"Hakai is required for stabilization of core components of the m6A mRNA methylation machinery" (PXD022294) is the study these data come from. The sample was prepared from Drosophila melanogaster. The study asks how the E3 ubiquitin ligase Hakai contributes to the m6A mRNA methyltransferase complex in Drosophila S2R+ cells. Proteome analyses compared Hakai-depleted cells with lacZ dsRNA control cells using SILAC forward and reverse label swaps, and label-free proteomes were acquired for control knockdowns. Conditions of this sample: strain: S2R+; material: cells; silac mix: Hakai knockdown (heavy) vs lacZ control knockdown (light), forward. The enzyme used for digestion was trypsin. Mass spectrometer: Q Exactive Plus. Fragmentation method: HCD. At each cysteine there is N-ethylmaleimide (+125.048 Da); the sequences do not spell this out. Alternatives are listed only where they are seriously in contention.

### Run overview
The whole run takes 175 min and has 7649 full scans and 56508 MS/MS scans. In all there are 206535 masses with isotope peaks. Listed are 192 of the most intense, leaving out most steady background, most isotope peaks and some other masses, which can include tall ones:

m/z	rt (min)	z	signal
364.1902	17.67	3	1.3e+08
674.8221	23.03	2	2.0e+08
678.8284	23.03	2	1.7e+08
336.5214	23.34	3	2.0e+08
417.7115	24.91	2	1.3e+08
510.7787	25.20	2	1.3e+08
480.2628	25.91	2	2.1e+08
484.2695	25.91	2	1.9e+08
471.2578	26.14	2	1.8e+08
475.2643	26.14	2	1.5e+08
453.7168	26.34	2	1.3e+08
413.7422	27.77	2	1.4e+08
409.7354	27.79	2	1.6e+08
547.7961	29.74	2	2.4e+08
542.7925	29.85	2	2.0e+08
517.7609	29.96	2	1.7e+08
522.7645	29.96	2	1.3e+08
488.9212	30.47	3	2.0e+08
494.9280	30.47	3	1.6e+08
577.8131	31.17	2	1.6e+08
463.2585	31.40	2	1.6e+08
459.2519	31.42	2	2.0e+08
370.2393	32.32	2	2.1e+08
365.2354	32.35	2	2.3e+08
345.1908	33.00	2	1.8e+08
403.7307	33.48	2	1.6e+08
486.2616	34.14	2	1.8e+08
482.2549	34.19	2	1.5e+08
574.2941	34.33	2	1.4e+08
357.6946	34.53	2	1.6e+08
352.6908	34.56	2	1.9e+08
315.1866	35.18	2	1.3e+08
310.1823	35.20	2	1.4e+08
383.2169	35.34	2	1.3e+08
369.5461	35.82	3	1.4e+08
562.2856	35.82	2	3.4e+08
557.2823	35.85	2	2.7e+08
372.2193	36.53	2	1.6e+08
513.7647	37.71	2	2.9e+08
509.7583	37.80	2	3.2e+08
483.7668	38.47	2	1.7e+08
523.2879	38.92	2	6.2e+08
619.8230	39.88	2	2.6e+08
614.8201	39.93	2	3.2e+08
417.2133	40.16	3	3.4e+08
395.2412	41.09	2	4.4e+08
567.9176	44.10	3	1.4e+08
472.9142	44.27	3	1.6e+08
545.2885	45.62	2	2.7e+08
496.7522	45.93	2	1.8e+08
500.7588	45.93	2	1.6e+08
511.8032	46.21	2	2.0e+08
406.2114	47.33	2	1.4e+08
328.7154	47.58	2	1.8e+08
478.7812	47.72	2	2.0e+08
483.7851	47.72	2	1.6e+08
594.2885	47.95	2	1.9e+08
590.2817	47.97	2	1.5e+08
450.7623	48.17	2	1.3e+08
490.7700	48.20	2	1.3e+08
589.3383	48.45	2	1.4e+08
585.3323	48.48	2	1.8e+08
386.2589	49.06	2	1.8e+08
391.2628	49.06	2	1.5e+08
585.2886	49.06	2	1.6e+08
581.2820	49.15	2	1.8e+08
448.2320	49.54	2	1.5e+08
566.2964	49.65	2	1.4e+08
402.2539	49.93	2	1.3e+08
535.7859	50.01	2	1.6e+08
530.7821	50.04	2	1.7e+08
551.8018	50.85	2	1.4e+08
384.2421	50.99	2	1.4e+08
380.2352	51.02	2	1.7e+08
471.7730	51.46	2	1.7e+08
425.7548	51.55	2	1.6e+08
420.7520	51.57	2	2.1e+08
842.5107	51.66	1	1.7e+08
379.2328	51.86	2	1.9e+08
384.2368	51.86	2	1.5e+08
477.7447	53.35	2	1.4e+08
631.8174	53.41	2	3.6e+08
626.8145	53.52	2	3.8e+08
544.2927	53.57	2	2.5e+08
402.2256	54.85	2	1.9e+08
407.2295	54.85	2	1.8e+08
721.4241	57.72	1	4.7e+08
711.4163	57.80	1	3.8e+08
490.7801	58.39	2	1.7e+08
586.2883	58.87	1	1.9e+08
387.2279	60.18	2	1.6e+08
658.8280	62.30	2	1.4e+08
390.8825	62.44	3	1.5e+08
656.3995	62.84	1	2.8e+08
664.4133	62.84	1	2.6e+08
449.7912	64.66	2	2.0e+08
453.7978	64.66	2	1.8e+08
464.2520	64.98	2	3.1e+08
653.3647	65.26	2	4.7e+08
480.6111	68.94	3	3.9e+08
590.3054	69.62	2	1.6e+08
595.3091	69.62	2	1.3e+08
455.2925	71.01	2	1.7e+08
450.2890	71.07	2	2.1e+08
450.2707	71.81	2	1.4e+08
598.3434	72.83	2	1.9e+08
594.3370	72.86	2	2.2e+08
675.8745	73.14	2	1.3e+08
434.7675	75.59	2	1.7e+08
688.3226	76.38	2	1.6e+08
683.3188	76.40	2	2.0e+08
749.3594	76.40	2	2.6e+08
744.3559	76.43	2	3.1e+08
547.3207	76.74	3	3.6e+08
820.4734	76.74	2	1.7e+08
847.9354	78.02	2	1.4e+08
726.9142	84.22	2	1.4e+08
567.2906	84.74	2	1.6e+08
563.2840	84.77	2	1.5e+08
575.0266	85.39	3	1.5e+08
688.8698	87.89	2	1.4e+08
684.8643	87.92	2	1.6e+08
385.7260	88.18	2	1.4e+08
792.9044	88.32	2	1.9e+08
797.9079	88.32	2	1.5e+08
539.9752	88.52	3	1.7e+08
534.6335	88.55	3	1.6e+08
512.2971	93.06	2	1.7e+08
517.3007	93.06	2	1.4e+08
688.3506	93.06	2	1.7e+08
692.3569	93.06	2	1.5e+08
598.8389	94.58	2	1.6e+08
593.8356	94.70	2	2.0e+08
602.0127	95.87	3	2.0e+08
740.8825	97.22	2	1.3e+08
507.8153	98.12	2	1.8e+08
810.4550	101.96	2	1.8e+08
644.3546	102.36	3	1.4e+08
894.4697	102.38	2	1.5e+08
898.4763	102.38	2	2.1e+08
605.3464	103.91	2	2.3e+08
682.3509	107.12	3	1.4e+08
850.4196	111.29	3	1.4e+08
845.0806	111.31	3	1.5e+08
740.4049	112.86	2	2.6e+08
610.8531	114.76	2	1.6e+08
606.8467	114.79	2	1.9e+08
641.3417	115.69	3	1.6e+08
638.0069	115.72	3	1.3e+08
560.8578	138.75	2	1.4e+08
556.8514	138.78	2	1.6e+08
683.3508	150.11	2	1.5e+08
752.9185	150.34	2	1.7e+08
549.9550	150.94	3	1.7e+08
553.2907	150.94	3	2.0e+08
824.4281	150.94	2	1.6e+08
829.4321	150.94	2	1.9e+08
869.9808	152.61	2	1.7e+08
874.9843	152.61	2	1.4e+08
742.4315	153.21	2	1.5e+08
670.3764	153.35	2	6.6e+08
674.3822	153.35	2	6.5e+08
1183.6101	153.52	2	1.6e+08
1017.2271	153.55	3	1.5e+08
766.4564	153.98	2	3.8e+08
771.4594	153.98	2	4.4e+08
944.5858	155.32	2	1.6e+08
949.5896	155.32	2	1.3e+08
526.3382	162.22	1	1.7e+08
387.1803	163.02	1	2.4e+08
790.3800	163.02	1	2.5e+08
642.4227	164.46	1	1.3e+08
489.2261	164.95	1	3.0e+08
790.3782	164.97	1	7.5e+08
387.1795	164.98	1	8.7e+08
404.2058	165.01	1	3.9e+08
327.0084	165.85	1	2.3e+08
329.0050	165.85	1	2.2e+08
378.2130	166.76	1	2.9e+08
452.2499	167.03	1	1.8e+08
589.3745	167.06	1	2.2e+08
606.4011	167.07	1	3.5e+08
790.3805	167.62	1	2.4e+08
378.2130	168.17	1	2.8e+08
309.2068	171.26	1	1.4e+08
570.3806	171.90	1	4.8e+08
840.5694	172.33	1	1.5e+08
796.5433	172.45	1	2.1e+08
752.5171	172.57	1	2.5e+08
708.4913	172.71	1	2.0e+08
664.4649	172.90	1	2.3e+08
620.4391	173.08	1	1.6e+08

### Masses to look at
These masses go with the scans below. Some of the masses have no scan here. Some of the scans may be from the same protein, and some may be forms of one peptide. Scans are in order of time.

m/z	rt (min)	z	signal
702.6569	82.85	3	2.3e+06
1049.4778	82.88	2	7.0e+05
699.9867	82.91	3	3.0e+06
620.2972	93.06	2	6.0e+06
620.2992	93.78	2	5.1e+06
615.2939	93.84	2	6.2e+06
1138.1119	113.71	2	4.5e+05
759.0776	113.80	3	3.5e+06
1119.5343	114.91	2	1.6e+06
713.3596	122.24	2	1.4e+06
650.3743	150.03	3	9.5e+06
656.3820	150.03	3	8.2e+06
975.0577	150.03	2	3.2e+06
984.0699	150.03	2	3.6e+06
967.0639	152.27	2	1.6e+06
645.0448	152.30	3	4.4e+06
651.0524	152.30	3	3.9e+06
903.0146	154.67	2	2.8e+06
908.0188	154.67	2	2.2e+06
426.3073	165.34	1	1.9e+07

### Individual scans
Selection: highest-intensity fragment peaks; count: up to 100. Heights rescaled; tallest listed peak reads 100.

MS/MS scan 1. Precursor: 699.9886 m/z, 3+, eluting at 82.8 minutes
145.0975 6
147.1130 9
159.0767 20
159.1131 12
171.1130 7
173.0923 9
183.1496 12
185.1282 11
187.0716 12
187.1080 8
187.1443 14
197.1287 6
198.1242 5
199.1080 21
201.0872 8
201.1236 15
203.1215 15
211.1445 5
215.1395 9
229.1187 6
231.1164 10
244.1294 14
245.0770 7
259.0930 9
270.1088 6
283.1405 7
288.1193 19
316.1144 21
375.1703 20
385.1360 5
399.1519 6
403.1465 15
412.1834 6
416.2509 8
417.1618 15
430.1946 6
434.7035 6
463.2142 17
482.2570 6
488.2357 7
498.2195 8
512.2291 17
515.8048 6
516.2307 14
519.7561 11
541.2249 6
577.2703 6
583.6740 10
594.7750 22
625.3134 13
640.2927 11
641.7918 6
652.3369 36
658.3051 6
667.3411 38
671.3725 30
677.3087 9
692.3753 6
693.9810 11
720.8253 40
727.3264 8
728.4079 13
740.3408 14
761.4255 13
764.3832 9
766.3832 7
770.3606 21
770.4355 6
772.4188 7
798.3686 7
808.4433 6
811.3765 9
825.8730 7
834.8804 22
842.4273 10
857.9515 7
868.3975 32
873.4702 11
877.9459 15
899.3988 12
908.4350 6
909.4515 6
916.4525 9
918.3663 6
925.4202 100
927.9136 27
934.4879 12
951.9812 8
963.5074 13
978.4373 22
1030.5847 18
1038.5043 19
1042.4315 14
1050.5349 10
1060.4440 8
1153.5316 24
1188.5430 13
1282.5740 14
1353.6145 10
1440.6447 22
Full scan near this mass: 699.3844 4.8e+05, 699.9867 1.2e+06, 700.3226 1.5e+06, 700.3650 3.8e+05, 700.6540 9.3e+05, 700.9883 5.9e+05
Possible identities: {"AATGEEVSAEDLGGADLHCK": "99%"}
Marked peaks: y(8) at 925.4202, y(13)²⁺ at 720.8253, y(7) at 868.3975, y(17)²⁺ at 927.9136, y(10) at 1153.5316, y(13) at 1440.6447, y(15)²⁺ at 834.8804, y(18)²⁺ at 978.4373, int. GEE at 316.1144, y(14)²⁺ at 770.3606, int. TG at 159.0767, y(2) at 375.1703, int. TGE at 288.1193, y(9) at 1038.5043, y(8)²⁺ at 463.2142, y(3) at 512.2291, int. EV-CO at 201.1236, int. TGEE at 417.1618, int. SAED at 403.1465, b(3) at 244.1294, b(11)-H2O at 1042.4315, y(11) at 1282.5740, y(5) at 740.3408, y(4) at 625.3134, y(16)²⁺ at 899.3988, int. GE at 187.0716, int. VS-CO at 159.1131, y(9)²⁺ at 519.7561, precursor-H2O³⁺ at 693.9810, b(7)-H2O at 640.2927, y(12) at 1353.6145, int. AT at 173.0923, y(1) at 147.1130, y(6) at 811.3765, y(12)²⁺ at 677.3087, int. EE at 259.0930, int. VS at 187.1080, int. AE at 201.0872, b(8)-H2O at 727.3264, b(11) at 1060.4440, y(15)-H2O²⁺ at 825.8730, b(4)-H2O at 283.1405, int. LG at 171.1130, int. ED at 245.0770, b(9)-H2O at 798.3686, y(7)²⁺ at 434.7035, b(6)-H2O at 541.2249, int. EV at 229.1187, int. AT-CO at 145.0975, b(5)-H2O at 412.1834, int. TGE-H2O at 270.1088, y(10)²⁺ at 577.2703, b(7) at 658.3051, y(11)²⁺ at 641.7918, b(5) at 430.1946

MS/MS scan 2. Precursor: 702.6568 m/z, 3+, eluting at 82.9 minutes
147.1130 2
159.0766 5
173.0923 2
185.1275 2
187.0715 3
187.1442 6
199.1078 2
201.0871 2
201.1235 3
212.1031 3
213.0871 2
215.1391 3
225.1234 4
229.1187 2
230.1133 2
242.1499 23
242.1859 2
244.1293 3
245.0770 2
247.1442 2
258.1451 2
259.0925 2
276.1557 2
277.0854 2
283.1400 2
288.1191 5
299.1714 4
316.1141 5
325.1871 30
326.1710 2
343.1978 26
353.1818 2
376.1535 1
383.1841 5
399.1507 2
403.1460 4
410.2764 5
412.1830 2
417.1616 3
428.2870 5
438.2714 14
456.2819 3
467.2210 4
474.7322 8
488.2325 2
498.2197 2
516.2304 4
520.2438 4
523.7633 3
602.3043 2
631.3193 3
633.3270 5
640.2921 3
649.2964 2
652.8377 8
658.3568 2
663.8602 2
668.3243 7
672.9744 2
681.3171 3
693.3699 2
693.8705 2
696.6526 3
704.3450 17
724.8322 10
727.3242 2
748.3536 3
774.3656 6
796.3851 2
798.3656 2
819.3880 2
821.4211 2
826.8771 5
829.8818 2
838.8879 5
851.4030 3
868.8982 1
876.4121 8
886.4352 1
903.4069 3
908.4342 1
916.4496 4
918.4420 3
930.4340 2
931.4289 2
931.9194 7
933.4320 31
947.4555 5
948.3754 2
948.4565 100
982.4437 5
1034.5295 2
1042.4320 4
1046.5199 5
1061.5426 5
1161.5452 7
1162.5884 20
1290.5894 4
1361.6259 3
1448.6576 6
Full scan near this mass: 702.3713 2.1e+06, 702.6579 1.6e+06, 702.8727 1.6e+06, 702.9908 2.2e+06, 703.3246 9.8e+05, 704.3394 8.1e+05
Against scan 1, this peptide measures about 8.00 Da heavier. The peaks in common include that scan's b(3). Moved by the same mass: that scan's y(2) to 383.1841, y(3) to 520.2438, y(4) to 633.3270, y(5) to 748.3536, y(6) to 819.3880.
Possible identities: {"AATGEEVSAEDLGGADLHCK[Label:13C(6)15N(2)]": "99%"}
Marked peaks: y(8) at 933.4320, y(13)²⁺ at 724.8322, y(7) at 876.4121, y(10) at 1161.5452, y(17)²⁺ at 931.9194, y(13) at 1448.6576, y(14)²⁺ at 774.3656, int. GEE at 316.1141, y(15)²⁺ at 838.8879, y(9) at 1046.5199, y(18)²⁺ at 982.4437, int. TGE at 288.1191, y(2) at 383.1841, y(4) at 633.3270, b(11)-H2O at 1042.4320, int. SAED at 403.1460, y(11) at 1290.5894, int. LGGA at 299.1714, y(3) at 520.2438, y(8)²⁺ at 467.2210, int. TGEE at 417.1616, y(5) at 748.3536, b(7)-H2O at 640.2921, y(9)²⁺ at 523.7633, b(3) at 244.1293, int. ATG-H2O at 212.1031, y(16)²⁺ at 903.4069, y(12) at 1361.6259, y(12)²⁺ at 681.3171, precursor-H2O³⁺ at 696.6526, b(9)-H2O at 798.3656, y(6) at 819.3880, y(15)-H2O²⁺ at 829.8818, b(8)-H2O at 727.3242, b(5)-H2O at 412.1830, int. ATG at 230.1133, int. VSA at 258.1451, b(4)-H2O at 283.1400

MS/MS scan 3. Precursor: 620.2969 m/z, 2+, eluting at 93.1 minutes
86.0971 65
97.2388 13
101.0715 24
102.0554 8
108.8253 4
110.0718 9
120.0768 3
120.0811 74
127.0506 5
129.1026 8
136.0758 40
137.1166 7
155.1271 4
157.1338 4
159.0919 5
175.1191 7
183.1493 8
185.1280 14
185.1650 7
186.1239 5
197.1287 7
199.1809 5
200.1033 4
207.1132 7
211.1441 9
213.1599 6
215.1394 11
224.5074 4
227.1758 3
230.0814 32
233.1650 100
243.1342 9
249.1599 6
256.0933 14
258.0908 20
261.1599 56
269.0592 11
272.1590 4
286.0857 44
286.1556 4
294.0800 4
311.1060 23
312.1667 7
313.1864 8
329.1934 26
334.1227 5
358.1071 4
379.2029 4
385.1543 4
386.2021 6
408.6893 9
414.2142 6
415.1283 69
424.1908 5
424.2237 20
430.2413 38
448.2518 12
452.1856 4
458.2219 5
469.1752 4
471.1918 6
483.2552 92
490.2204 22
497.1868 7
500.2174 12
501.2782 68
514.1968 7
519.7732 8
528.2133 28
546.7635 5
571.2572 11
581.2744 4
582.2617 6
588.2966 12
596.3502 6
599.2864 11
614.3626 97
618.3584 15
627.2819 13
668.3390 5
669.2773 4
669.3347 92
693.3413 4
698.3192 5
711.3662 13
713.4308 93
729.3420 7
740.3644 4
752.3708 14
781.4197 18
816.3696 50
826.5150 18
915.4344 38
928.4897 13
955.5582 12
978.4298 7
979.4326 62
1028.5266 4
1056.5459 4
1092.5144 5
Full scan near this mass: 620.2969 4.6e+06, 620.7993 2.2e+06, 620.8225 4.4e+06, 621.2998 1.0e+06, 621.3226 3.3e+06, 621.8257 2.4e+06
Possible identities: {"FLYM[Oxidation]WPNSR[Label:13C(6)15N(4)]": "99%"}
Marked peaks: a(2) at 233.1650, y(5) at 669.3347, y(4) at 483.2552, imm(F) at 120.0811, imm(L/I) at 86.0971, y(7) at 979.4326, b(2) at 261.1599, y(6) at 816.3696, imm(Y) at 136.0758, y(7)-CH4SO at 915.4344, y(7)²⁺ at 490.2204, b(3) at 424.2237, y(6)-CH4SO at 752.3708, y(1) at 185.1280, precursor-CH4SO²⁺ at 588.2966, b(4) at 571.2572, y(6)²⁺ at 408.6893, int. YM[Oxidation]W at 497.1868, y(3) at 386.2021, int. LYM[Oxidation] at 424.1908, imm(W) at 159.0919, y(7)-CH4SO²⁺ at 458.2219, y(8)²⁺ at 546.7635, y(8) at 1092.5144, y(2) at 272.1590, b(5)-CH4SO at 693.3413

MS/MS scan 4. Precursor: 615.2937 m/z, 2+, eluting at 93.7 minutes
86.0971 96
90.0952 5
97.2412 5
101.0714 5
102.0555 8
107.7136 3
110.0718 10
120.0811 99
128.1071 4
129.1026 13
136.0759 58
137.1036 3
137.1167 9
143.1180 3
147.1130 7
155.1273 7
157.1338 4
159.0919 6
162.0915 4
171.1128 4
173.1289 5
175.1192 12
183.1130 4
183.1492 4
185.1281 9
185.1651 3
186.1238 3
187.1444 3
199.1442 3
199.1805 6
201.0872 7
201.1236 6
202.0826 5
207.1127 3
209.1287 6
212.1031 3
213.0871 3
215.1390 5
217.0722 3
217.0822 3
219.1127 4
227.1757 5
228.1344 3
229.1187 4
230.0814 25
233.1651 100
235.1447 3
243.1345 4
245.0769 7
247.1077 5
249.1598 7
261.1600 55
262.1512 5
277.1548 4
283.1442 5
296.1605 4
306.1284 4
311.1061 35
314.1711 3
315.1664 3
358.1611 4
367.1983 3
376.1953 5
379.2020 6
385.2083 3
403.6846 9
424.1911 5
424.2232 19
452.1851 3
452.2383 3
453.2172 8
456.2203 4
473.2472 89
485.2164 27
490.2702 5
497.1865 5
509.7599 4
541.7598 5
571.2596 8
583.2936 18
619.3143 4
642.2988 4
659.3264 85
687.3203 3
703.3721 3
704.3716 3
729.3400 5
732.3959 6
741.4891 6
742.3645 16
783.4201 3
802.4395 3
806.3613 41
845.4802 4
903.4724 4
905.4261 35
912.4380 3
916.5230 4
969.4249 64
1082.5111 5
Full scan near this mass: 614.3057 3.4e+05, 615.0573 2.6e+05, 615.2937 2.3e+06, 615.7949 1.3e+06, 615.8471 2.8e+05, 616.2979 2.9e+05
Compared with scan 3, this peptide measures about 10.01 Da lighter. Shared peaks include that scan's b(2), b(3) and b(4). Shifted by that mass: scan 3's y(1) to 175.1192, y(2) to 262.1512, y(3) to 376.1953, y(4) to 473.2472, y(5) to 659.3264.
Possible identities: {"FLYM[Oxidation]WPNSR": "99%"}
Marked peaks: a(2) at 233.1651, imm(F) at 120.0811, imm(L/I) at 86.0971, y(4) at 473.2472, y(5) at 659.3264, y(7) at 969.4249, imm(Y) at 136.0759, b(2) at 261.1600, y(6) at 806.3613, int. YM[Oxidation] at 311.1061, y(7)-CH4SO at 905.4261, y(7)²⁺ at 485.2164, b(3) at 424.2232, precursor-CH4SO²⁺ at 583.2936, y(6)-CH4SO at 742.3645, y(1) at 175.1192, y(6)²⁺ at 403.6846, y(7)-CH4SO²⁺ at 453.2172, b(4) at 571.2596, int. LY-CO at 249.1598, imm(W) at 159.0919, int. YM[Oxidation]W at 497.1865, y(3) at 376.1953, y(8)²⁺ at 541.7598, int. LYM[Oxidation] at 424.1911, y(8) at 1082.5111, int. NS at 202.0826, y(2) at 262.1512, y(8)-CH4SO²⁺ at 509.7599, y(5)-NH3 at 642.2988, y(4)-NH3 at 456.2203, int. LY at 277.1548, int. PN at 212.1031

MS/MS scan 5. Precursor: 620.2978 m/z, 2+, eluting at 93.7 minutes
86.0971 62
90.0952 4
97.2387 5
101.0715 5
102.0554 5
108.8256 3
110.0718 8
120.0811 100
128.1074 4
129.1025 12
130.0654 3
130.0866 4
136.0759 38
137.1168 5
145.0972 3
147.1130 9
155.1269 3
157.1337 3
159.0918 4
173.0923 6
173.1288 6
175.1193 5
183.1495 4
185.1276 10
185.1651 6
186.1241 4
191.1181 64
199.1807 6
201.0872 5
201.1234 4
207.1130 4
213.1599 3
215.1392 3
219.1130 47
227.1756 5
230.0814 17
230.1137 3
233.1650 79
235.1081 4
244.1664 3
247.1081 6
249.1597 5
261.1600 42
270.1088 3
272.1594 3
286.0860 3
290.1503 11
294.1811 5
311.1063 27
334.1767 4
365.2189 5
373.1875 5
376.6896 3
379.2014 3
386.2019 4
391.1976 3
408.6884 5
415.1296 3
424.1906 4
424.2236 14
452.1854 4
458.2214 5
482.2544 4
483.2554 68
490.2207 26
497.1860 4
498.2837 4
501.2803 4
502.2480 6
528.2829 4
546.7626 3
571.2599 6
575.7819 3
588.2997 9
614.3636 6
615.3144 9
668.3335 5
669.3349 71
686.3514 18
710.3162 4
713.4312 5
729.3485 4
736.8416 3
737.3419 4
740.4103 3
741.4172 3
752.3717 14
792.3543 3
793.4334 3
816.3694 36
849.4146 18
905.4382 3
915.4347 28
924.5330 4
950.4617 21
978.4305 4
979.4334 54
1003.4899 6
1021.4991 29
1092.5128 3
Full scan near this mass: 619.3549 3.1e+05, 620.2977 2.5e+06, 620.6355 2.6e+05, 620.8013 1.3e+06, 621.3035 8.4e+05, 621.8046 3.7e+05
Same precursor as scan 3. The peaks in common include scan 3's y(4), y(5), y(6), y(6)²⁺, y(7), y(7)²⁺, y(8) and y(8)²⁺.
Possible identities: {"FLYM[Oxidation]WPNSR[Label:13C(6)15N(4)]": "99%"}
Marked peaks: imm(F) at 120.0811, a(2) at 233.1650, y(5) at 669.3349, y(4) at 483.2554, imm(L/I) at 86.0971, y(7) at 979.4334, b(2) at 261.1600, imm(Y) at 136.0759, y(6) at 816.3694, y(7)-CH4SO at 915.4347, int. YM[Oxidation] at 311.1063, y(7)²⁺ at 490.2207, y(6)-CH4SO at 752.3717, b(3) at 424.2236, y(1) at 185.1276, precursor-CH4SO²⁺ at 588.2997, b(4) at 571.2599, y(7)-CH4SO²⁺ at 458.2214, y(6)²⁺ at 408.6884, int. YM[Oxidation]W at 497.1860, y(3) at 386.2019, imm(W) at 159.0918, int. LYM[Oxidation] at 424.1906, y(2) at 272.1594, y(8) at 1092.5128, y(6)-CH4SO²⁺ at 376.6896, y(8)²⁺ at 546.7626

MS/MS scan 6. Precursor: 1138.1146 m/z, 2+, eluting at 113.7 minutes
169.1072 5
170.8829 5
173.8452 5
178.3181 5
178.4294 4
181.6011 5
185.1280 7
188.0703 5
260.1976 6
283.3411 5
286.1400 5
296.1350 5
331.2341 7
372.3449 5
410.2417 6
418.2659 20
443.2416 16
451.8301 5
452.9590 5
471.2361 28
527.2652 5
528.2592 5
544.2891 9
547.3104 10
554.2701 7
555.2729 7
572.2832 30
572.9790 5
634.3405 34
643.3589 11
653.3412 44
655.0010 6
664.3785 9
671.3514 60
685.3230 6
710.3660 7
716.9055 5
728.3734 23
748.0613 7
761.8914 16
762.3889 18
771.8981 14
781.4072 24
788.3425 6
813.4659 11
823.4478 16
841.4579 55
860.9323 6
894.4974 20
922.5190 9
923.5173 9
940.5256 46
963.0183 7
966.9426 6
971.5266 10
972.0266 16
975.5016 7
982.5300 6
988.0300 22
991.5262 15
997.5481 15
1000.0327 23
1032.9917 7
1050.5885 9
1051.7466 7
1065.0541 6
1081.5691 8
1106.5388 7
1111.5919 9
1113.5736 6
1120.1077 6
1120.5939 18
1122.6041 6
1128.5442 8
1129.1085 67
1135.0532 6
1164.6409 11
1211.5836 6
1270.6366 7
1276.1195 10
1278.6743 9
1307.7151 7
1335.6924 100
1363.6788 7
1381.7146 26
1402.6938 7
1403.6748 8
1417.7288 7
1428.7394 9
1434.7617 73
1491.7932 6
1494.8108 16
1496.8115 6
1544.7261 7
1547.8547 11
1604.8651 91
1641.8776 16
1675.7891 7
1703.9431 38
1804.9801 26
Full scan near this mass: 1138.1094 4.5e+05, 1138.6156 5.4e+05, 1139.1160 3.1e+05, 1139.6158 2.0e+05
Possible identities: {"LYGHTVGIVGNNGVLFSESALK": "99%"}
Marked peaks: y(13) at 1335.6924, y(16) at 1604.8651, y(14) at 1434.7617, precursor-H2O²⁺ at 1129.1085, b(6) at 671.3514, b(8) at 841.4579, b(9) at 940.5256, b(6)-H2O at 653.3412, y(17) at 1703.9431, y(6) at 634.3405, b(5) at 572.2832, b(4) at 471.2361, b(14) at 1381.7146, y(18) at 1804.9801, y(7) at 781.4072, y(20)²⁺ at 1000.0327, b(7) at 728.3734, y(4) at 418.2659, y(8) at 894.4974, b(16) at 1641.8776, b(15) at 1494.8108, a(4) at 443.2416, y(19)²⁺ isotope at 972.0266, b(8)-H2O at 823.4478, b(10) at 997.5481, y(20)-NH3²⁺ at 991.5262, a(6) at 643.3589, y(15) at 1547.8547, a(8) at 813.4659, y(19)²⁺ at 971.5266, y(5) at 547.3104, a(5) at 544.2891, y(12) at 1278.6743, y(10) at 1050.5885, b(11) at 1111.5919, b(9)-H2O isotope at 923.5173, b(9)-H2O at 922.5190, y(21)²⁺ at 1081.5691, y(14)-NH3 at 1417.7288, y(19)-NH3²⁺ at 963.0183, y(3) at 331.2341, b(5)-H2O at 554.2701, b(7)-H2O at 710.3660, int. AL at 185.1280, b(21)²⁺ at 1065.0541, y(2) at 260.1976, int. GHT at 296.1350

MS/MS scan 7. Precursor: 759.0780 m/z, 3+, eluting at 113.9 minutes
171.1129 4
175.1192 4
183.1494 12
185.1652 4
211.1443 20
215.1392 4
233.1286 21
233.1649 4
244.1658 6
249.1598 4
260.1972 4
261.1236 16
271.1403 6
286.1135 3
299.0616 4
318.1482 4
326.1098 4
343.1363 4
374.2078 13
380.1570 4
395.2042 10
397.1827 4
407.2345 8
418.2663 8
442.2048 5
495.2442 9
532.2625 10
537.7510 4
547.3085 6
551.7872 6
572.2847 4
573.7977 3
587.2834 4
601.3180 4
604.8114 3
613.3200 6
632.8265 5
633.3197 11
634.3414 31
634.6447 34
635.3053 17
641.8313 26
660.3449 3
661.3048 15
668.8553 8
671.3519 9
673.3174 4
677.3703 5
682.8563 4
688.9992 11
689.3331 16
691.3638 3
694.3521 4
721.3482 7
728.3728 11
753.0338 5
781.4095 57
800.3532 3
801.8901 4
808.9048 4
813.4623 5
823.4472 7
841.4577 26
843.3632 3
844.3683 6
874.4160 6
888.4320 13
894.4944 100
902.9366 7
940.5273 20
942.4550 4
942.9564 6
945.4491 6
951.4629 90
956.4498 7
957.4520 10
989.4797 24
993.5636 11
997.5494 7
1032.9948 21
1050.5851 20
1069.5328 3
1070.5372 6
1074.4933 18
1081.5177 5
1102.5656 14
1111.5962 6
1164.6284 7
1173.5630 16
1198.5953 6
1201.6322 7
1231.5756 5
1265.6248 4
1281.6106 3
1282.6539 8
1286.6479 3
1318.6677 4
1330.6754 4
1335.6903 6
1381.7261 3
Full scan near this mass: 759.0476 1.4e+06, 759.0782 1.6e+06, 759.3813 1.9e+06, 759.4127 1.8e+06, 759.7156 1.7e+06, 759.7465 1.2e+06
The same neutral mass as scan 6, at another charge and at about the same time. Shared peaks include scan 6's y(2), y(4), y(5), y(6), y(7), y(8), y(10) and y(13).
Possible identities: {"LYGHTVGIVGNNGVLFSESALK": "99%"}
Marked peaks: y(8) at 894.4944, y(7) at 781.4095, y(6) at 634.3414, b(8) at 841.4577, b(13)²⁺ at 641.8313, y(10) at 1050.5851, b(9) at 940.5273, b(13)-NH3²⁺ at 633.3197, y(9) at 993.5636, b(7) at 728.3728, b(6) at 671.3519, b(13) at 1282.6539, y(4) at 418.2663, b(10) at 997.5494, b(8)-H2O at 823.4472, y(11) at 1164.6284, b(11) at 1111.5962, y(13) at 1335.6903, b(12)²⁺ at 613.3200, y(5) at 547.3085, int. VGN at 271.1403, b(13)-H2O²⁺ at 632.8265, a(8) at 813.4623, b(14)-NH3²⁺ at 682.8563, a(2) at 249.1598, y(2) at 260.1972, y(13)-NH3 at 1318.6677, b(5) at 572.2847, b(13)-NH3 at 1265.6248, int. GNNG at 343.1363, b(14) at 1381.7261, b(14)²⁺ at 691.3638, b(12)-NH3²⁺ at 604.8114, int. GNN at 286.1135
Probable second peptide in the scan: IPYPGMTNAEVLTQVEHGYR (3+), giving y(1) at 175.1192, b(2) at 211.1443, b(3) at 374.2078, y(3) at 395.2042, y(4) at 532.2625, y(5) at 661.3048, b(8) at 874.4160, y(7) at 888.4320, b(9) at 945.4491, y(8) at 989.4797, b(10) at 1074.4933, y(9) at 1102.5656, b(11) at 1173.5630, y(10) at 1201.6322, b(12) at 1286.6479, y(11) at 1330.6754

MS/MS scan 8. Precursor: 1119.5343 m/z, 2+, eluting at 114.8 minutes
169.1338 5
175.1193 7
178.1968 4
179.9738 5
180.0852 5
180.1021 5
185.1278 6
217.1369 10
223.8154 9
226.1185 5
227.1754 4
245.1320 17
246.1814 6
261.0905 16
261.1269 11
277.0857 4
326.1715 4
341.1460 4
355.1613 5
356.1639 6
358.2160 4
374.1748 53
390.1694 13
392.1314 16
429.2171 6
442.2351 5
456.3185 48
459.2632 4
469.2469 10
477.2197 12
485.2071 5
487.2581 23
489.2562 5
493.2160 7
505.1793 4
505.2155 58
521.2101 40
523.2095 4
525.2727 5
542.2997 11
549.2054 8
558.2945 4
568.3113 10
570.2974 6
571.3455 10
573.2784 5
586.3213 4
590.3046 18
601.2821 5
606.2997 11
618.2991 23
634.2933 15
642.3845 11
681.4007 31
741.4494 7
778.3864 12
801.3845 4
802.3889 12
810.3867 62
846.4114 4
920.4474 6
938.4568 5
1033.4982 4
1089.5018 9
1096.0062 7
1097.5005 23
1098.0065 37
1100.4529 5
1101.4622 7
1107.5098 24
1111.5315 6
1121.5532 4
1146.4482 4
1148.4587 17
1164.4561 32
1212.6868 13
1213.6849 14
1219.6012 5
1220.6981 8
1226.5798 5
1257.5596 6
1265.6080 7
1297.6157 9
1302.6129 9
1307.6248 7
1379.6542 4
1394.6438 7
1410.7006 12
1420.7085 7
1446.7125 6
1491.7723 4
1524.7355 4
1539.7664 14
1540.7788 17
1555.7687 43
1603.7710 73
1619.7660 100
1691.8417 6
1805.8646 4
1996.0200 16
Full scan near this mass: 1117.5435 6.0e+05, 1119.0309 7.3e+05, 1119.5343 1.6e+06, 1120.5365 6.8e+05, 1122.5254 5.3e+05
Possible identities: no reliable match

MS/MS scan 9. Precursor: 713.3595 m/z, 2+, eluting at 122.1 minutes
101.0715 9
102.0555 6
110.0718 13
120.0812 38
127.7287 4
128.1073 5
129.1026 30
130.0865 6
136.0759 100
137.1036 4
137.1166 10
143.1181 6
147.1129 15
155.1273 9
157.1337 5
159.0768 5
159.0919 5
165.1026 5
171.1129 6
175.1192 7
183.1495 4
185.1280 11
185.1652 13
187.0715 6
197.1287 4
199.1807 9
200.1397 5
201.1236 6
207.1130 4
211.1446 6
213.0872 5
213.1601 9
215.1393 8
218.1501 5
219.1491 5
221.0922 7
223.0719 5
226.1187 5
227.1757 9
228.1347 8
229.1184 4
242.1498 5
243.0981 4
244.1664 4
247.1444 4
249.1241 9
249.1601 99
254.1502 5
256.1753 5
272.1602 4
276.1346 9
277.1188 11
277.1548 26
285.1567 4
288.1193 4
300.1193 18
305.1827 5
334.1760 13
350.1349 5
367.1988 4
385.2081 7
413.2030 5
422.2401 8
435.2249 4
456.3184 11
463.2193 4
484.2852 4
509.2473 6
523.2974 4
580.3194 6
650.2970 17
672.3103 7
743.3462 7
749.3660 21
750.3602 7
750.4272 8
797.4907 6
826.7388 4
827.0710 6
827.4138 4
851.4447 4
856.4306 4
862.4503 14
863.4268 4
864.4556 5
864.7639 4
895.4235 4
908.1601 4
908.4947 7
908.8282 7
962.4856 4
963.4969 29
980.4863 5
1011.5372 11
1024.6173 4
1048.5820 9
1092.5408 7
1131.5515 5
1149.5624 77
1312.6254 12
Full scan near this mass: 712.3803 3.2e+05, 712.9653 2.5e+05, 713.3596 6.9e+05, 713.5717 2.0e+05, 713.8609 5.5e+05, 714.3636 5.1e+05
Possible identities: {"LYGETLVCGFAK": "99%"}
Marked peaks: imm(Y) at 136.0759, a(2) at 249.1601, y(10) at 1149.5624, imm(F) at 120.0812, y(1)-H2O at 129.1026, y(8) at 963.4969, b(2) at 277.1548, y(6) at 749.3660, y(5) at 650.2970, y(1) at 147.1129, y(7) at 862.4503, b(3) at 334.1760, int. LV-CO at 185.1652, y(11) at 1312.6254, int. LV at 213.1601, int. GFA at 276.1346, y(4) at 422.2401, int. TL at 215.1393, y(9) at 1092.5408, int. YG at 221.0922, y(2)-NH3 at 201.1236, imm(E) at 102.0555, y(1)-NH3 at 130.0865, int. GE at 187.0715, y(2) at 218.1501, int. YGE at 350.1349, y(2)-H2O at 200.1397, y(10)-H2O at 1131.5515, int. GE-CO at 159.0768, int. TL-H2O at 197.1287, b(4) at 463.2193, a(4) at 435.2249, int. GET at 288.1193

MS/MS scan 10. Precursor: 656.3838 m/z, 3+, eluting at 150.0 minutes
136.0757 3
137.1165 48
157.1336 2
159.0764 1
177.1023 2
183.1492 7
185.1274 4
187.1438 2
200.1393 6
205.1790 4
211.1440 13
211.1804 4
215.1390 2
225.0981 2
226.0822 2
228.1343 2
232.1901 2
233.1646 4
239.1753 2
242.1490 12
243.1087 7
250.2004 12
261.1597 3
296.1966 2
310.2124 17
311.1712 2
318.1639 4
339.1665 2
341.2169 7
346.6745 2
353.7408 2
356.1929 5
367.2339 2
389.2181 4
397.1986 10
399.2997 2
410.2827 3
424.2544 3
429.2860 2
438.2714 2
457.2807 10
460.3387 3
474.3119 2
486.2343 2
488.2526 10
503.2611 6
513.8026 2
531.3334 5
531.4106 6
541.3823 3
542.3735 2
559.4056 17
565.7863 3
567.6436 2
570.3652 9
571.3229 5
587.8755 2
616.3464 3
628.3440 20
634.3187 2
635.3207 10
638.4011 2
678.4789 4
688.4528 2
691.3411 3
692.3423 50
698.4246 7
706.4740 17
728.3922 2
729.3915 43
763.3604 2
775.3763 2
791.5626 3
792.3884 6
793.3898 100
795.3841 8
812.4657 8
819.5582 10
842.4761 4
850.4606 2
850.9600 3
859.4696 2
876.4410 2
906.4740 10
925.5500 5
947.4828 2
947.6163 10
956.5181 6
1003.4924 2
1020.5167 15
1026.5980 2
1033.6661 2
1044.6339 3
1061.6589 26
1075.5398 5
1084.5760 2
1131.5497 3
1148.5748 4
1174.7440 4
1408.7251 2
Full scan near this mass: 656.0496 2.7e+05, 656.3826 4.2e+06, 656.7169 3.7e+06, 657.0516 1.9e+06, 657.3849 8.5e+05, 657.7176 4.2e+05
Possible identities: {"K[Label:13C(6)15N(2)]IPLVFLQNITGFM[Oxidation]VGR[Label:13C(6)15N(4)]": "99%"}
Marked peaks: y(7) at 793.3898, y(6) at 692.3423, y(7)-CH4SO at 729.3915, b(9) at 1061.6589, y(6)-CH4SO at 628.3440, int. PLV at 310.2124, b(5) at 559.4056, b(6) at 706.4740, y(9) at 1020.5167, int. IP at 211.1440, y(2) at 242.1490, b(2) at 250.2004, y(8) at 906.4740, b(8) at 947.6163, int. PLVF at 457.2807, y(5) at 635.3207, y(7)²⁺ at 397.1986, y(4) at 488.2526, b(7) at 819.5582, int. PLVFL at 570.3652, int. IP-CO at 183.1492, y(3) at 341.2169, int. PLVFLQ at 698.4246, int. QN at 243.1087, int. FLQN at 503.2611, y(9)-CH4SO at 956.5181, a(5) at 531.4106, int. NI-CO at 200.1393, b(9)²⁺ at 531.3334, y(5)-CH4SO at 571.3229, int. LQN at 356.1929, int. FLQ at 389.2181, int. FL-CO at 233.1646, y(10) at 1148.5748, y(1) at 185.1274, y(8)-CH4SO at 842.4761, y(5)²⁺ at 318.1639, b(10) at 1174.7440, a(6) at 678.4789, b(9)-NH3 at 1044.6339, y(15)-NH3²⁺ at 850.9600, y(10)-H2O²⁺ at 565.7863, y(4)-CH4SO at 424.2544, int. FL at 261.1597, y(10)-NH3 at 1131.5497, a(7) at 791.5626, b(7)²⁺ at 410.2827, b(4) at 460.3387, y(9)-NH3 at 1003.4924, int. NI at 228.1343, b(10)²⁺ at 587.8755, y(15)-H2O²⁺ at 850.4606, y(15)²⁺ at 859.4696, b(2)-H2O at 232.1901, b(5)-NH3 at 542.3735, b(8)²⁺ at 474.3119, int. IT at 215.1390, y(7)-H2O at 775.3763, y(10)-CH4SO at 1084.5760, b(11)²⁺ at 638.4011, a(9) at 1033.6661, b(6)²⁺ at 353.7408, y(12) at 1408.7251, y(6)²⁺ at 346.6745, int. IT-CO at 187.1438, int. TG at 159.0764

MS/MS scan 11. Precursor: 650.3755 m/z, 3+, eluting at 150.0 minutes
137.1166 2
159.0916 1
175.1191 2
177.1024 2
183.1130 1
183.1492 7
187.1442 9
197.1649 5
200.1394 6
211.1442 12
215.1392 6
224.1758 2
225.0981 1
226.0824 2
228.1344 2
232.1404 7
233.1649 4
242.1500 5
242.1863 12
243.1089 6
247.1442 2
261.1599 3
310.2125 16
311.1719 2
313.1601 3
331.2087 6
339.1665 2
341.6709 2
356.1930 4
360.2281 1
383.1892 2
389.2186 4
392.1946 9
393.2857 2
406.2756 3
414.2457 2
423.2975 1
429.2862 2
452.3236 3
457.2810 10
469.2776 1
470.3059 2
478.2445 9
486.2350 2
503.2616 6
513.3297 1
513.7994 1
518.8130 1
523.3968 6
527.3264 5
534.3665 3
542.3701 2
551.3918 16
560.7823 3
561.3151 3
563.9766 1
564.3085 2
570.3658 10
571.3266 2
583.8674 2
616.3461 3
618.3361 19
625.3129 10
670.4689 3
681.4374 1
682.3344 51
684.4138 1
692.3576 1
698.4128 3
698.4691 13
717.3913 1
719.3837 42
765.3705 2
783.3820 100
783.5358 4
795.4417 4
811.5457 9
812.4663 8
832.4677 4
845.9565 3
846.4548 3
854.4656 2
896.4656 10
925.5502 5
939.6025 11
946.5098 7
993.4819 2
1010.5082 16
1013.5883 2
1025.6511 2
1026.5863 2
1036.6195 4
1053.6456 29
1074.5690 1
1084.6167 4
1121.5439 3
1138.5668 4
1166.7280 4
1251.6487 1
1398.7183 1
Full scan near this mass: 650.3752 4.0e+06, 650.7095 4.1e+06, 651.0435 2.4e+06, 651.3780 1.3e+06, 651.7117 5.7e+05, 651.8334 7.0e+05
Possible identities: {"KIPLVFLQNITGFM[Oxidation]VGR": "99%"}
Marked peaks: y(7) at 783.3820, y(6) at 682.3344, y(7)-CH4SO at 719.3837, b(9) at 1053.6456, y(6)-CH4SO at 618.3361, int. PLV at 310.2125, y(9) at 1010.5082, b(5) at 551.3918, int. IP at 211.1442, b(2) at 242.1863, b(8) at 939.6025, y(8) at 896.4656, int. PLVF at 457.2810, int. PLVFL at 570.3658, y(5) at 625.3129, y(4) at 478.2445, int. IT-CO at 187.1442, b(7) at 811.5457, y(7)²⁺ at 392.1946, int. IP-CO at 183.1492, y(2) at 232.1404, y(9)-CH4SO at 946.5098, y(3) at 331.2087, int. NI-CO at 200.1394, int. IT at 215.1392, int. FLQN at 503.2616, int. QN at 243.1089, a(5) at 523.3968, b(9)²⁺ at 527.3264, int. LQ at 242.1500, int. LQN at 356.1930, b(10) at 1166.7280, int. FL-CO at 233.1649, int. FLQ at 389.2186, y(10) at 1138.5668, y(8)-CH4SO at 832.4677, b(9)-NH3 at 1036.6195, y(10)-NH3 at 1121.5439, int. FL at 261.1599, y(5)-CH4SO at 561.3151, y(10)-H2O²⁺ at 560.7823, y(15)-NH3²⁺ isotope at 846.4548, y(5)²⁺ at 313.1601, b(4) at 452.3236, b(7)²⁺ at 406.2756, b(5)-NH3 at 534.3665, y(15)-NH3²⁺ at 845.9565, y(4)-CH4SO at 414.2457, y(1) at 175.1191, y(15)²⁺ at 854.4656, int. NI at 228.1344, b(2)-H2O at 224.1758, y(9)-NH3 at 993.4819, y(7)-H2O at 765.3705, a(9) at 1025.6511, int. VF at 247.1442, b(10)²⁺ at 583.8674, b(8)²⁺ at 470.3059, y(7)-H2O²⁺ at 383.1892, y(6)²⁺ at 341.6709, b(6)-NH3 at 681.4374, int. LVF at 360.2281, y(10)-CH4SO at 1074.5690, b(9)-NH3²⁺ at 518.8130, int. IPLV at 423.2975, y(11) at 1251.6487, int. LQNI at 469.2776, y(12) at 1398.7183

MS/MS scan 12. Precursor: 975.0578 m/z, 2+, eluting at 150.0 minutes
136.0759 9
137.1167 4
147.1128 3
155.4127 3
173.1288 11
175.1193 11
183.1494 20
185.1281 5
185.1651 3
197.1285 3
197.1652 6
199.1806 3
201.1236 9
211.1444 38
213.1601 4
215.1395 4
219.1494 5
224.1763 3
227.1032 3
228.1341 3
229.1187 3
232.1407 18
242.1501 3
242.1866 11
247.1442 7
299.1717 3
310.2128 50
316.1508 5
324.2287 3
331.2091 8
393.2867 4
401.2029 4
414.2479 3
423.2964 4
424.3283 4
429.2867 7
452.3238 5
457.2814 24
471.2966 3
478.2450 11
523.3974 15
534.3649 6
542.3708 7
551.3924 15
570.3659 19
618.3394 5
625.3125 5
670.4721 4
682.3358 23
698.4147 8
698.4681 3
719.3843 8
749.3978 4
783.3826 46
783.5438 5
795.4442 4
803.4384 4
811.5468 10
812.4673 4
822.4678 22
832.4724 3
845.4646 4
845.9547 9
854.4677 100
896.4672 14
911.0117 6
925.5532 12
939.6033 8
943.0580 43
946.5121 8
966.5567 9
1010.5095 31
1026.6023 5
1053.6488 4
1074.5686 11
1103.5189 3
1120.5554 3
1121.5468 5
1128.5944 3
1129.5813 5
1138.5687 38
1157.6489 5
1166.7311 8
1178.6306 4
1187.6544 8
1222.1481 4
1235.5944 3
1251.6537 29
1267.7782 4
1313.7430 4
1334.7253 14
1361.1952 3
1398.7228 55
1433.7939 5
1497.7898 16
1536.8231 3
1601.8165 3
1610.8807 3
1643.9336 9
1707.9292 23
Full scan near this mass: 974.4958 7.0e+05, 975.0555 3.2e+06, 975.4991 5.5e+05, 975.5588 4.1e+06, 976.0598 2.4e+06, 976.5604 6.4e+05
Same neutral mass as scan 11, at another charge and at about the same time. Shared peaks include scan 11's y(6), y(7), y(8), y(9), y(10), y(11), y(12) and y(15)²⁺.
Possible identities: {"KIPLVFLQNITGFM[Oxidation]VGR": "99%"}
Marked peaks: y(15)²⁺ at 854.4677, y(12) at 1398.7228, int. PLV at 310.2128, y(7) at 783.3826, precursor-CH4SO²⁺ at 943.0580, int. IP at 211.1444, y(10) at 1138.5687, y(9) at 1010.5095, y(11) at 1251.6537, int. PLVF at 457.2814, y(6) at 682.3358, y(15) at 1707.9292, y(15)-CH4SO²⁺ at 822.4678, int. IP-CO at 183.1494, int. PLVFL at 570.3659, y(2) at 232.1407, y(13) at 1497.7898, a(5) at 523.3974, b(5) at 551.3924, y(8) at 896.4672, y(12)-CH4SO at 1334.7253, y(4) at 478.2450, b(2) at 242.1866, y(1) at 175.1193, y(10)-CH4SO at 1074.5686, b(7) at 811.5468, y(15)-CH4SO at 1643.9336, y(15)-NH3²⁺ at 845.9547, b(10) at 1166.7311, y(9)-CH4SO at 946.5121, y(11)-CH4SO at 1187.6544, y(3) at 331.2091, y(7)-CH4SO at 719.3843, b(8) at 939.6033, int. VF at 247.1442, b(5)-NH3 at 534.3649, y(16)²⁺ at 911.0117, y(5) at 625.3125, b(4) at 452.3238, y(13)-CH4SO at 1433.7939, int. VF-CO at 219.1494, y(6)-CH4SO at 618.3394, y(10)-NH3 at 1121.5468, a(4) at 424.3283, int. IT at 215.1395, int. LV at 213.1601, y(13)²⁺ at 749.3978, y(15)-H2O²⁺ at 845.4646, int. IPLV at 423.2964, b(11) at 1267.7782, b(9) at 1053.6488, y(14) at 1610.8807, int. IT-H2O at 197.1285, y(10)-H2O at 1120.5554, int. IPL at 324.2287, y(4)-CH4SO at 414.2479, y(8)-CH4SO at 832.4724, b(2)-H2O at 224.1763, int. LV-CO at 185.1651, int. NI at 228.1341, int. LQ at 242.1501

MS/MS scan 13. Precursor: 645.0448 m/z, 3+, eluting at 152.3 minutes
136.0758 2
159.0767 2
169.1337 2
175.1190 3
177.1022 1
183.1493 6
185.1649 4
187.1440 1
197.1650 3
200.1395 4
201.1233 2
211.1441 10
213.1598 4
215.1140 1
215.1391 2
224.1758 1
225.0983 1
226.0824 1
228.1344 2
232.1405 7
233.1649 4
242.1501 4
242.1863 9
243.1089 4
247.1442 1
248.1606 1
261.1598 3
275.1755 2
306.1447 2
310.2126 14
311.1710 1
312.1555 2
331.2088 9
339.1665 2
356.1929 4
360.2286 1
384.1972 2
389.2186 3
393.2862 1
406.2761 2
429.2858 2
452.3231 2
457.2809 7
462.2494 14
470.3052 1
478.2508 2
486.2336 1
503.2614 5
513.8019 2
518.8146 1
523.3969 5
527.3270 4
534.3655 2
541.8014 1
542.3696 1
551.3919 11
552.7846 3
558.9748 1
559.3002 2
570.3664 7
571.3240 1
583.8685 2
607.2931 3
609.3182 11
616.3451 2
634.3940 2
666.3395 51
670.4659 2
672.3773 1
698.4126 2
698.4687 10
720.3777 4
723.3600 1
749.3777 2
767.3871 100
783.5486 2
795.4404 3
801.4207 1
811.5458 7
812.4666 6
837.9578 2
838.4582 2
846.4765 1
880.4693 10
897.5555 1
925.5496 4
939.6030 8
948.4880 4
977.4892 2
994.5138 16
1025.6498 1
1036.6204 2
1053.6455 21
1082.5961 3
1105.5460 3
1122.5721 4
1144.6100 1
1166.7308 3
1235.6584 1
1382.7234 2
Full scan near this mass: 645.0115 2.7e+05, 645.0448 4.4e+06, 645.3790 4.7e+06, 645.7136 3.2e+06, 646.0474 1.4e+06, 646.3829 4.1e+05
Compared with scan 12, the neutral mass is about 15.99 Da lighter. Recurring here: that scan's b(5), b(7), b(8), b(9), b(10), y(1), y(2) and y(3). Shifted by that mass: scan 12's y(4) to 462.2494, y(5) to 609.3182, y(6) to 666.3395, y(7) to 767.3871, y(8) to 880.4693.
Possible identities: {"KIPLVFLQNITGFMVGR": "99%"}
Marked peaks: y(7) at 767.3871, y(6) at 666.3395, b(9) at 1053.6455, y(9) at 994.5138, y(4) at 462.2494, int. PLV at 310.2126, y(5) at 609.3182, b(5) at 551.3919, int. IP at 211.1441, y(8) at 880.4693, y(3) at 331.2088, b(2) at 242.1863, b(8) at 939.6030, b(7) at 811.5458, y(2) at 232.1405, int. PLVF at 457.2809, int. PLVFL at 570.3664, int. IP-CO at 183.1493, int. FLQN at 503.2614, a(5) at 523.3969, int. NI-CO at 200.1395, int. QN at 243.1089, y(10) at 1122.5721, int. LQ at 242.1501, int. LV-CO at 185.1649, int. FL-CO at 233.1649, int. LV at 213.1598, int. LQN at 356.1929, b(9)²⁺ at 527.3270, y(1) at 175.1190, int. FL at 261.1598, b(10) at 1166.7308, int. FLQ at 389.2186, y(10)-H2O²⁺ at 552.7846, y(10)-NH3 at 1105.5460, b(9)-NH3 at 1036.6204, a(7) at 783.5486, b(5)-NH3 at 534.3655, int. TGF at 306.1447, b(4) at 452.3231, int. TG at 159.0767, b(10)²⁺ at 583.8685, y(9)-NH3 at 977.4892, y(7)²⁺ at 384.1972, y(15)-NH3²⁺ isotope at 838.4582, int. NI at 228.1344, b(7)²⁺ at 406.2761, int. IT at 215.1391, y(7)-H2O at 749.3777, y(15)-NH3²⁺ at 837.9578, y(12) at 1382.7234, b(11)²⁺ at 634.3940, y(15)²⁺ at 846.4765, b(9)-NH3²⁺ at 518.8146, y(11) at 1235.6584, a(9) at 1025.6498, int. IT-CO at 187.1440, b(8)²⁺ at 470.3052, b(2)-H2O at 224.1758, y(2)-NH3 at 215.1140, int. LVF at 360.2286, int. VF at 247.1442

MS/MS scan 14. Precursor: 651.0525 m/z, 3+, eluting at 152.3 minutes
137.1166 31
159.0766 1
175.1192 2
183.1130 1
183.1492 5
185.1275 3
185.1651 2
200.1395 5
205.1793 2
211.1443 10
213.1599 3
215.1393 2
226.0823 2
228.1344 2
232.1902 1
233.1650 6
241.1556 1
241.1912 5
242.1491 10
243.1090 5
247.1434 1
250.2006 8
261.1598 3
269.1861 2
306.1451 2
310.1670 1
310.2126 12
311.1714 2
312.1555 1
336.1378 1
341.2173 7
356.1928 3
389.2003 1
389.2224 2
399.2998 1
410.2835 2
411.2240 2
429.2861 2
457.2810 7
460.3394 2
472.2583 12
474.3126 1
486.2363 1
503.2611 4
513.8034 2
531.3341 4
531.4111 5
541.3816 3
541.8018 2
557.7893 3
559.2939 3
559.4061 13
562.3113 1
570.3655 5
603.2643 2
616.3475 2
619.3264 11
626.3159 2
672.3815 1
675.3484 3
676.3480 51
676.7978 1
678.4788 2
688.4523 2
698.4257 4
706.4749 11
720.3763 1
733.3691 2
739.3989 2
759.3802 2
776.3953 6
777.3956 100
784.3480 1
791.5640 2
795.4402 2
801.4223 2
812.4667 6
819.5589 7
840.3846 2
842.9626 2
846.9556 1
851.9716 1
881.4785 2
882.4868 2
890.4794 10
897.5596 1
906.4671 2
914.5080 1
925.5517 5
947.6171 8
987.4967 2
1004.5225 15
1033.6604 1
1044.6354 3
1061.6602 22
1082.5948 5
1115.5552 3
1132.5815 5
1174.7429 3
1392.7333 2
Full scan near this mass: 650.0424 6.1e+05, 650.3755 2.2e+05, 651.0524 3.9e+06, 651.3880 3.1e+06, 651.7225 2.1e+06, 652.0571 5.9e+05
Against scan 10, the neutral mass is about 15.99 Da lighter. Recurring here: scan 10's b(8), b(8)²⁺, b(9), b(9)²⁺, b(10), y(1), y(2) and y(3). Shifted by that mass, divided by the ion's charge: that scan's y(4) to 472.2583, y(5) to 619.3264, y(5)²⁺ to 310.1670, y(6) to 676.3480, y(7) to 777.3956.
Possible identities: {"K[Label:13C(6)15N(2)]IPLVFLQNITGFMVGR[Label:13C(6)15N(4)]": "99%"}
Marked peaks: y(7) at 777.3956, y(6) at 676.3480, b(9) at 1061.6602, y(9) at 1004.5225, b(5) at 559.4061, y(4) at 472.2583, int. PLV at 310.2126, b(6) at 706.4749, y(5) at 619.3264, y(2) at 242.1491, int. IP at 211.1443, y(8) at 890.4794, b(8) at 947.6171, b(2) at 250.2006, y(3) at 341.2173, int. PLVF at 457.2810, b(7) at 819.5589, int. FL-CO at 233.1650, int. PLVFL at 570.3655, int. QN at 243.1090, int. IP-CO at 183.1492, int. NI-CO at 200.1395, a(5) at 531.4111, y(10) at 1132.5815, int. PLVFLQ at 698.4257, int. FLQN at 503.2611, b(9)²⁺ at 531.3341, y(10)-NH3 at 1115.5552, y(1) at 185.1275, int. FL at 261.1598, b(9)-NH3 at 1044.6354, b(10) at 1174.7429, int. LV at 213.1599, y(10)-H2O²⁺ at 557.7893, int. LQN at 356.1928, a(7) at 791.5640, y(9)-NH3 at 987.4967, a(6) at 678.4788, int. NI at 228.1344, b(7)²⁺ at 410.2835, y(7)-H2O at 759.3802, int. TGF at 306.1451, y(12) at 1392.7333, int. LV-CO at 185.1651, b(4) at 460.3394, int. IT at 215.1393, y(15)-NH3²⁺ at 842.9626, b(2)-H2O at 232.1902, int. VF at 247.1434, y(7)²⁺ at 389.2003, int. GFM at 336.1378, b(8)²⁺ at 474.3126, a(9) at 1033.6604, y(5)²⁺ at 310.1670, int. TG at 159.0766

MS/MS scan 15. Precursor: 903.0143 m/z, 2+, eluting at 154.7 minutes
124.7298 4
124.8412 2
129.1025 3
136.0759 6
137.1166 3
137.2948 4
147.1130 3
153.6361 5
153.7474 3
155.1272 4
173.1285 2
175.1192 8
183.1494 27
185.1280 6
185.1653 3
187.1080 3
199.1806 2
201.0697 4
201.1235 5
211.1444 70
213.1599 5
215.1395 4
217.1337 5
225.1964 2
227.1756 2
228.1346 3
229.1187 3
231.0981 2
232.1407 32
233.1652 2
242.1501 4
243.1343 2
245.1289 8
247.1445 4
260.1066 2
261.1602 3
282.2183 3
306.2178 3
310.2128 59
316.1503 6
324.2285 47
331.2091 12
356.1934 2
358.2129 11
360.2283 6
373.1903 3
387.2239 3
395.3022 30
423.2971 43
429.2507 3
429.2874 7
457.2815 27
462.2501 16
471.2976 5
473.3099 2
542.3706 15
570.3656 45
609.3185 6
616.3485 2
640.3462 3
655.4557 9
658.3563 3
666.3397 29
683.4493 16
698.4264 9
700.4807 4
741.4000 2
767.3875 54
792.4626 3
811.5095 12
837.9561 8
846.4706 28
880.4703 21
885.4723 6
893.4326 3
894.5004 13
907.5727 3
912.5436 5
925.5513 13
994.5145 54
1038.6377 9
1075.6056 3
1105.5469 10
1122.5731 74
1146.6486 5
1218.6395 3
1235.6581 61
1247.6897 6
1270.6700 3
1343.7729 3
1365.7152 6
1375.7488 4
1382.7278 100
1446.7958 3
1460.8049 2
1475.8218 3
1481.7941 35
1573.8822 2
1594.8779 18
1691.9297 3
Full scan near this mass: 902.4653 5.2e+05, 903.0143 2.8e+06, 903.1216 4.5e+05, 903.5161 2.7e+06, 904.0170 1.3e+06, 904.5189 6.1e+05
Compared with scan 13, the neutral mass is about 128.10 Da lighter. Recurring here: scan 13's y(6), y(7), y(8), y(9), y(10), y(11), y(12) and y(15)²⁺. Moved by the same mass: that scan's b(4) to 324.2285 (b(3) here), b(5) to 423.2971 (b(4) here), b(7) to 683.4493 (b(6) here), b(8) to 811.5095 (b(7) here), b(9) to 925.5513 (b(8) here).
Possible identities: {"IPLVFLQNITGFMVGR": "99%"}
Marked peaks: y(12) at 1382.7278, y(10) at 1122.5731, b(2) at 211.1444, y(11) at 1235.6581, int. PLV at 310.2128, y(7) at 767.3875, y(9) at 994.5145, b(3) at 324.2285, b(5) at 570.3656, b(4) at 423.2971, y(13) at 1481.7941, y(2) at 232.1407, a(4) at 395.3022, y(6) at 666.3397, y(15)²⁺ at 846.4706, int. PLVF at 457.2815, a(2) at 183.1494, y(8) at 880.4703, y(14) at 1594.8779, b(6) at 683.4493, y(4) at 462.2501, a(5) at 542.3706, b(8) at 925.5513, precursor-NH3²⁺ at 894.5004, b(7) at 811.5095, y(3) at 331.2091, y(10)-NH3 at 1105.5469, b(9) at 1038.6377, a(6) at 655.4557, int. PLVFLQ at 698.4264, y(1) at 175.1192, y(15)-NH3²⁺ at 837.9561, y(5) at 609.3185, int. LVF at 360.2283, int. LV at 213.1599, int. LQ at 242.1501, int. IT at 215.1395, int. VF at 247.1445, int. NI at 228.1346, int. LV-CO at 185.1653, b(12) at 1343.7729, y(15) at 1691.9297, b(3)-H2O at 306.2178, int. FL at 261.1602, y(11)-NH3 at 1218.6395, b(14) at 1573.8822, y(13)²⁺ at 741.4000, int. LVFL at 473.3099, int. FL-CO at 233.1652, int. LQN at 356.1934

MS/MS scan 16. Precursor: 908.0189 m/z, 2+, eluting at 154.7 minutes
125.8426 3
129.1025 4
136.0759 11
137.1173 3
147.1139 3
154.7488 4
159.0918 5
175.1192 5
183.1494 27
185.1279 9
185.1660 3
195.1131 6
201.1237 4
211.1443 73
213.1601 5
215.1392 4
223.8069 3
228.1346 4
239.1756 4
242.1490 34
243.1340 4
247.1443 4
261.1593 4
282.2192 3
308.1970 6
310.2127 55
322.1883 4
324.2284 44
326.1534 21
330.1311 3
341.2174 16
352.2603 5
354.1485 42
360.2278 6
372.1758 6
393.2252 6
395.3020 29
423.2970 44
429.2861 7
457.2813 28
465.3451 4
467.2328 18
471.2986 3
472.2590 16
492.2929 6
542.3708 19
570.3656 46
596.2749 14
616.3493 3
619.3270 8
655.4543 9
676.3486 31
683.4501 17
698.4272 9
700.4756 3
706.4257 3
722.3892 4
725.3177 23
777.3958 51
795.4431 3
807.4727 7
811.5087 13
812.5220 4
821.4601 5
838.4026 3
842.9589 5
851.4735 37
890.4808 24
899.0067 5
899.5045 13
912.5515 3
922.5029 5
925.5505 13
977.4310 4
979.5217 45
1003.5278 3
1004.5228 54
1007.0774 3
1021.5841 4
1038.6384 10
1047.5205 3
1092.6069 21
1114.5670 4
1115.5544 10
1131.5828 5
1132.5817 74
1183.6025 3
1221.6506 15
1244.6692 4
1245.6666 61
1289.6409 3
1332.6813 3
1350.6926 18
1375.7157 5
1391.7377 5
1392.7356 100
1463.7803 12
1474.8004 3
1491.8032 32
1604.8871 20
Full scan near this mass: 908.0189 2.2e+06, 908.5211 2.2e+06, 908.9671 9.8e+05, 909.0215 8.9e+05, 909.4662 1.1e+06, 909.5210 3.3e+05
Against scan 15, the neutral mass is about 10.01 Da heavier. Shared peaks include that scan's b(2), b(3), b(4), b(5), b(6), b(7), b(8) and b(9). Shifted by that mass: scan 15's y(1) to 185.1279, y(2) to 242.1490, y(3) to 341.2174, y(4) to 472.2590, y(5) to 619.3270.
Possible identities: {"IPLVFLQNITGFMVGR[Label:13C(6)15N(4)]": "99%"}
Marked peaks: y(12) at 1392.7356, y(10) at 1132.5817, b(2) at 211.1443, y(11) at 1245.6666, int. PLV at 310.2127, y(9) at 1004.5228, y(7) at 777.3958, b(5) at 570.3656, b(3) at 324.2284, b(4) at 423.2970, y(15)²⁺ at 851.4735, y(2) at 242.1490, y(13) at 1491.8032, y(6) at 676.3486, a(4) at 395.3020, int. PLVF at 457.2813, a(2) at 183.1494, y(8) at 890.4808, y(14) at 1604.8871, a(5) at 542.3708, b(6) at 683.4501, y(4) at 472.2590, y(3) at 341.2174, b(8) at 925.5505, b(7) at 811.5087, precursor-NH3²⁺ at 899.5045, y(10)-NH3 at 1115.5544, b(9) at 1038.6384, int. PLVFLQ at 698.4272, y(1) at 185.1279, a(6) at 655.4543, y(5) at 619.3270, int. LVF at 360.2278, y(12)-NH3 at 1375.7157, precursor-H2O²⁺ at 899.0067, y(15)-NH3²⁺ at 842.9589, int. LV at 213.1601, int. VF at 247.1443, y(10)-H2O at 1114.5670, int. IT at 215.1392, int. FL at 261.1593, int. NI at 228.1346, int. LV-CO at 185.1660

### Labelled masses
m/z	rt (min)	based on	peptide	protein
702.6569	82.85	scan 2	AATGEEVSAEDLGGADLHCK[Label:13C(6)15N(2)]	Mccc2
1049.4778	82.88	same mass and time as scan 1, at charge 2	AATGEEVSAEDLGGADLHCK	Mccc2
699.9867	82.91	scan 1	AATGEEVSAEDLGGADLHCK	Mccc2
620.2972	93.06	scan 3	FLYM[Oxidation]WPNSR[Label:13C(6)15N(4)]	Mccc2
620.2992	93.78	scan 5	FLYM[Oxidation]WPNSR[Label:13C(6)15N(4)]	Mccc2
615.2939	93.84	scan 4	FLYM[Oxidation]WPNSR	Mccc2
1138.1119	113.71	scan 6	LYGHTVGIVGNNGVLFSESALK	Mccc2
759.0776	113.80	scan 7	LYGHTVGIVGNNGVLFSESALK	Mccc2
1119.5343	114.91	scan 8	unlabelled	-
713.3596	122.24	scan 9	LYGETLVCGFAK	Mccc2
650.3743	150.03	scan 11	KIPLVFLQNITGFM[Oxidation]VGR	Mccc2
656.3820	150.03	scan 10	K[Label:13C(6)15N(2)]IPLVFLQNITGFM[Oxidation]VGR[Label:13C(6)15N(4)]	Mccc2
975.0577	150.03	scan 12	KIPLVFLQNITGFM[Oxidation]VGR	Mccc2
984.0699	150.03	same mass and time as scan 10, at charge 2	K[Label:13C(6)15N(2)]IPLVFLQNITGFM[Oxidation]VGR[Label:13C(6)15N(4)]	Mccc2
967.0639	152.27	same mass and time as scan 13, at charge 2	KIPLVFLQNITGFMVGR	Mccc2
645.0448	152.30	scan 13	KIPLVFLQNITGFMVGR	Mccc2
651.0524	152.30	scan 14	K[Label:13C(6)15N(2)]IPLVFLQNITGFMVGR[Label:13C(6)15N(4)]	Mccc2
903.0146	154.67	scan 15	IPLVFLQNITGFMVGR	Mccc2
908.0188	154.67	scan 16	IPLVFLQNITGFMVGR[Label:13C(6)15N(4)]	Mccc2
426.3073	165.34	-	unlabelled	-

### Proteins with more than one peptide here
- Scans 1, 2, 3, 4, 5, 6, 7, 9, 10, 11, 12, 13, 14, 15 and 16: 6 peptides of Probable methylcrotonoyl-CoA carboxylase beta chain, mitochondrial (Mccc2, Q9V9A7). These scans cover residues 248-267, 365-398, 410-426 and 476-484 of its 578 residues.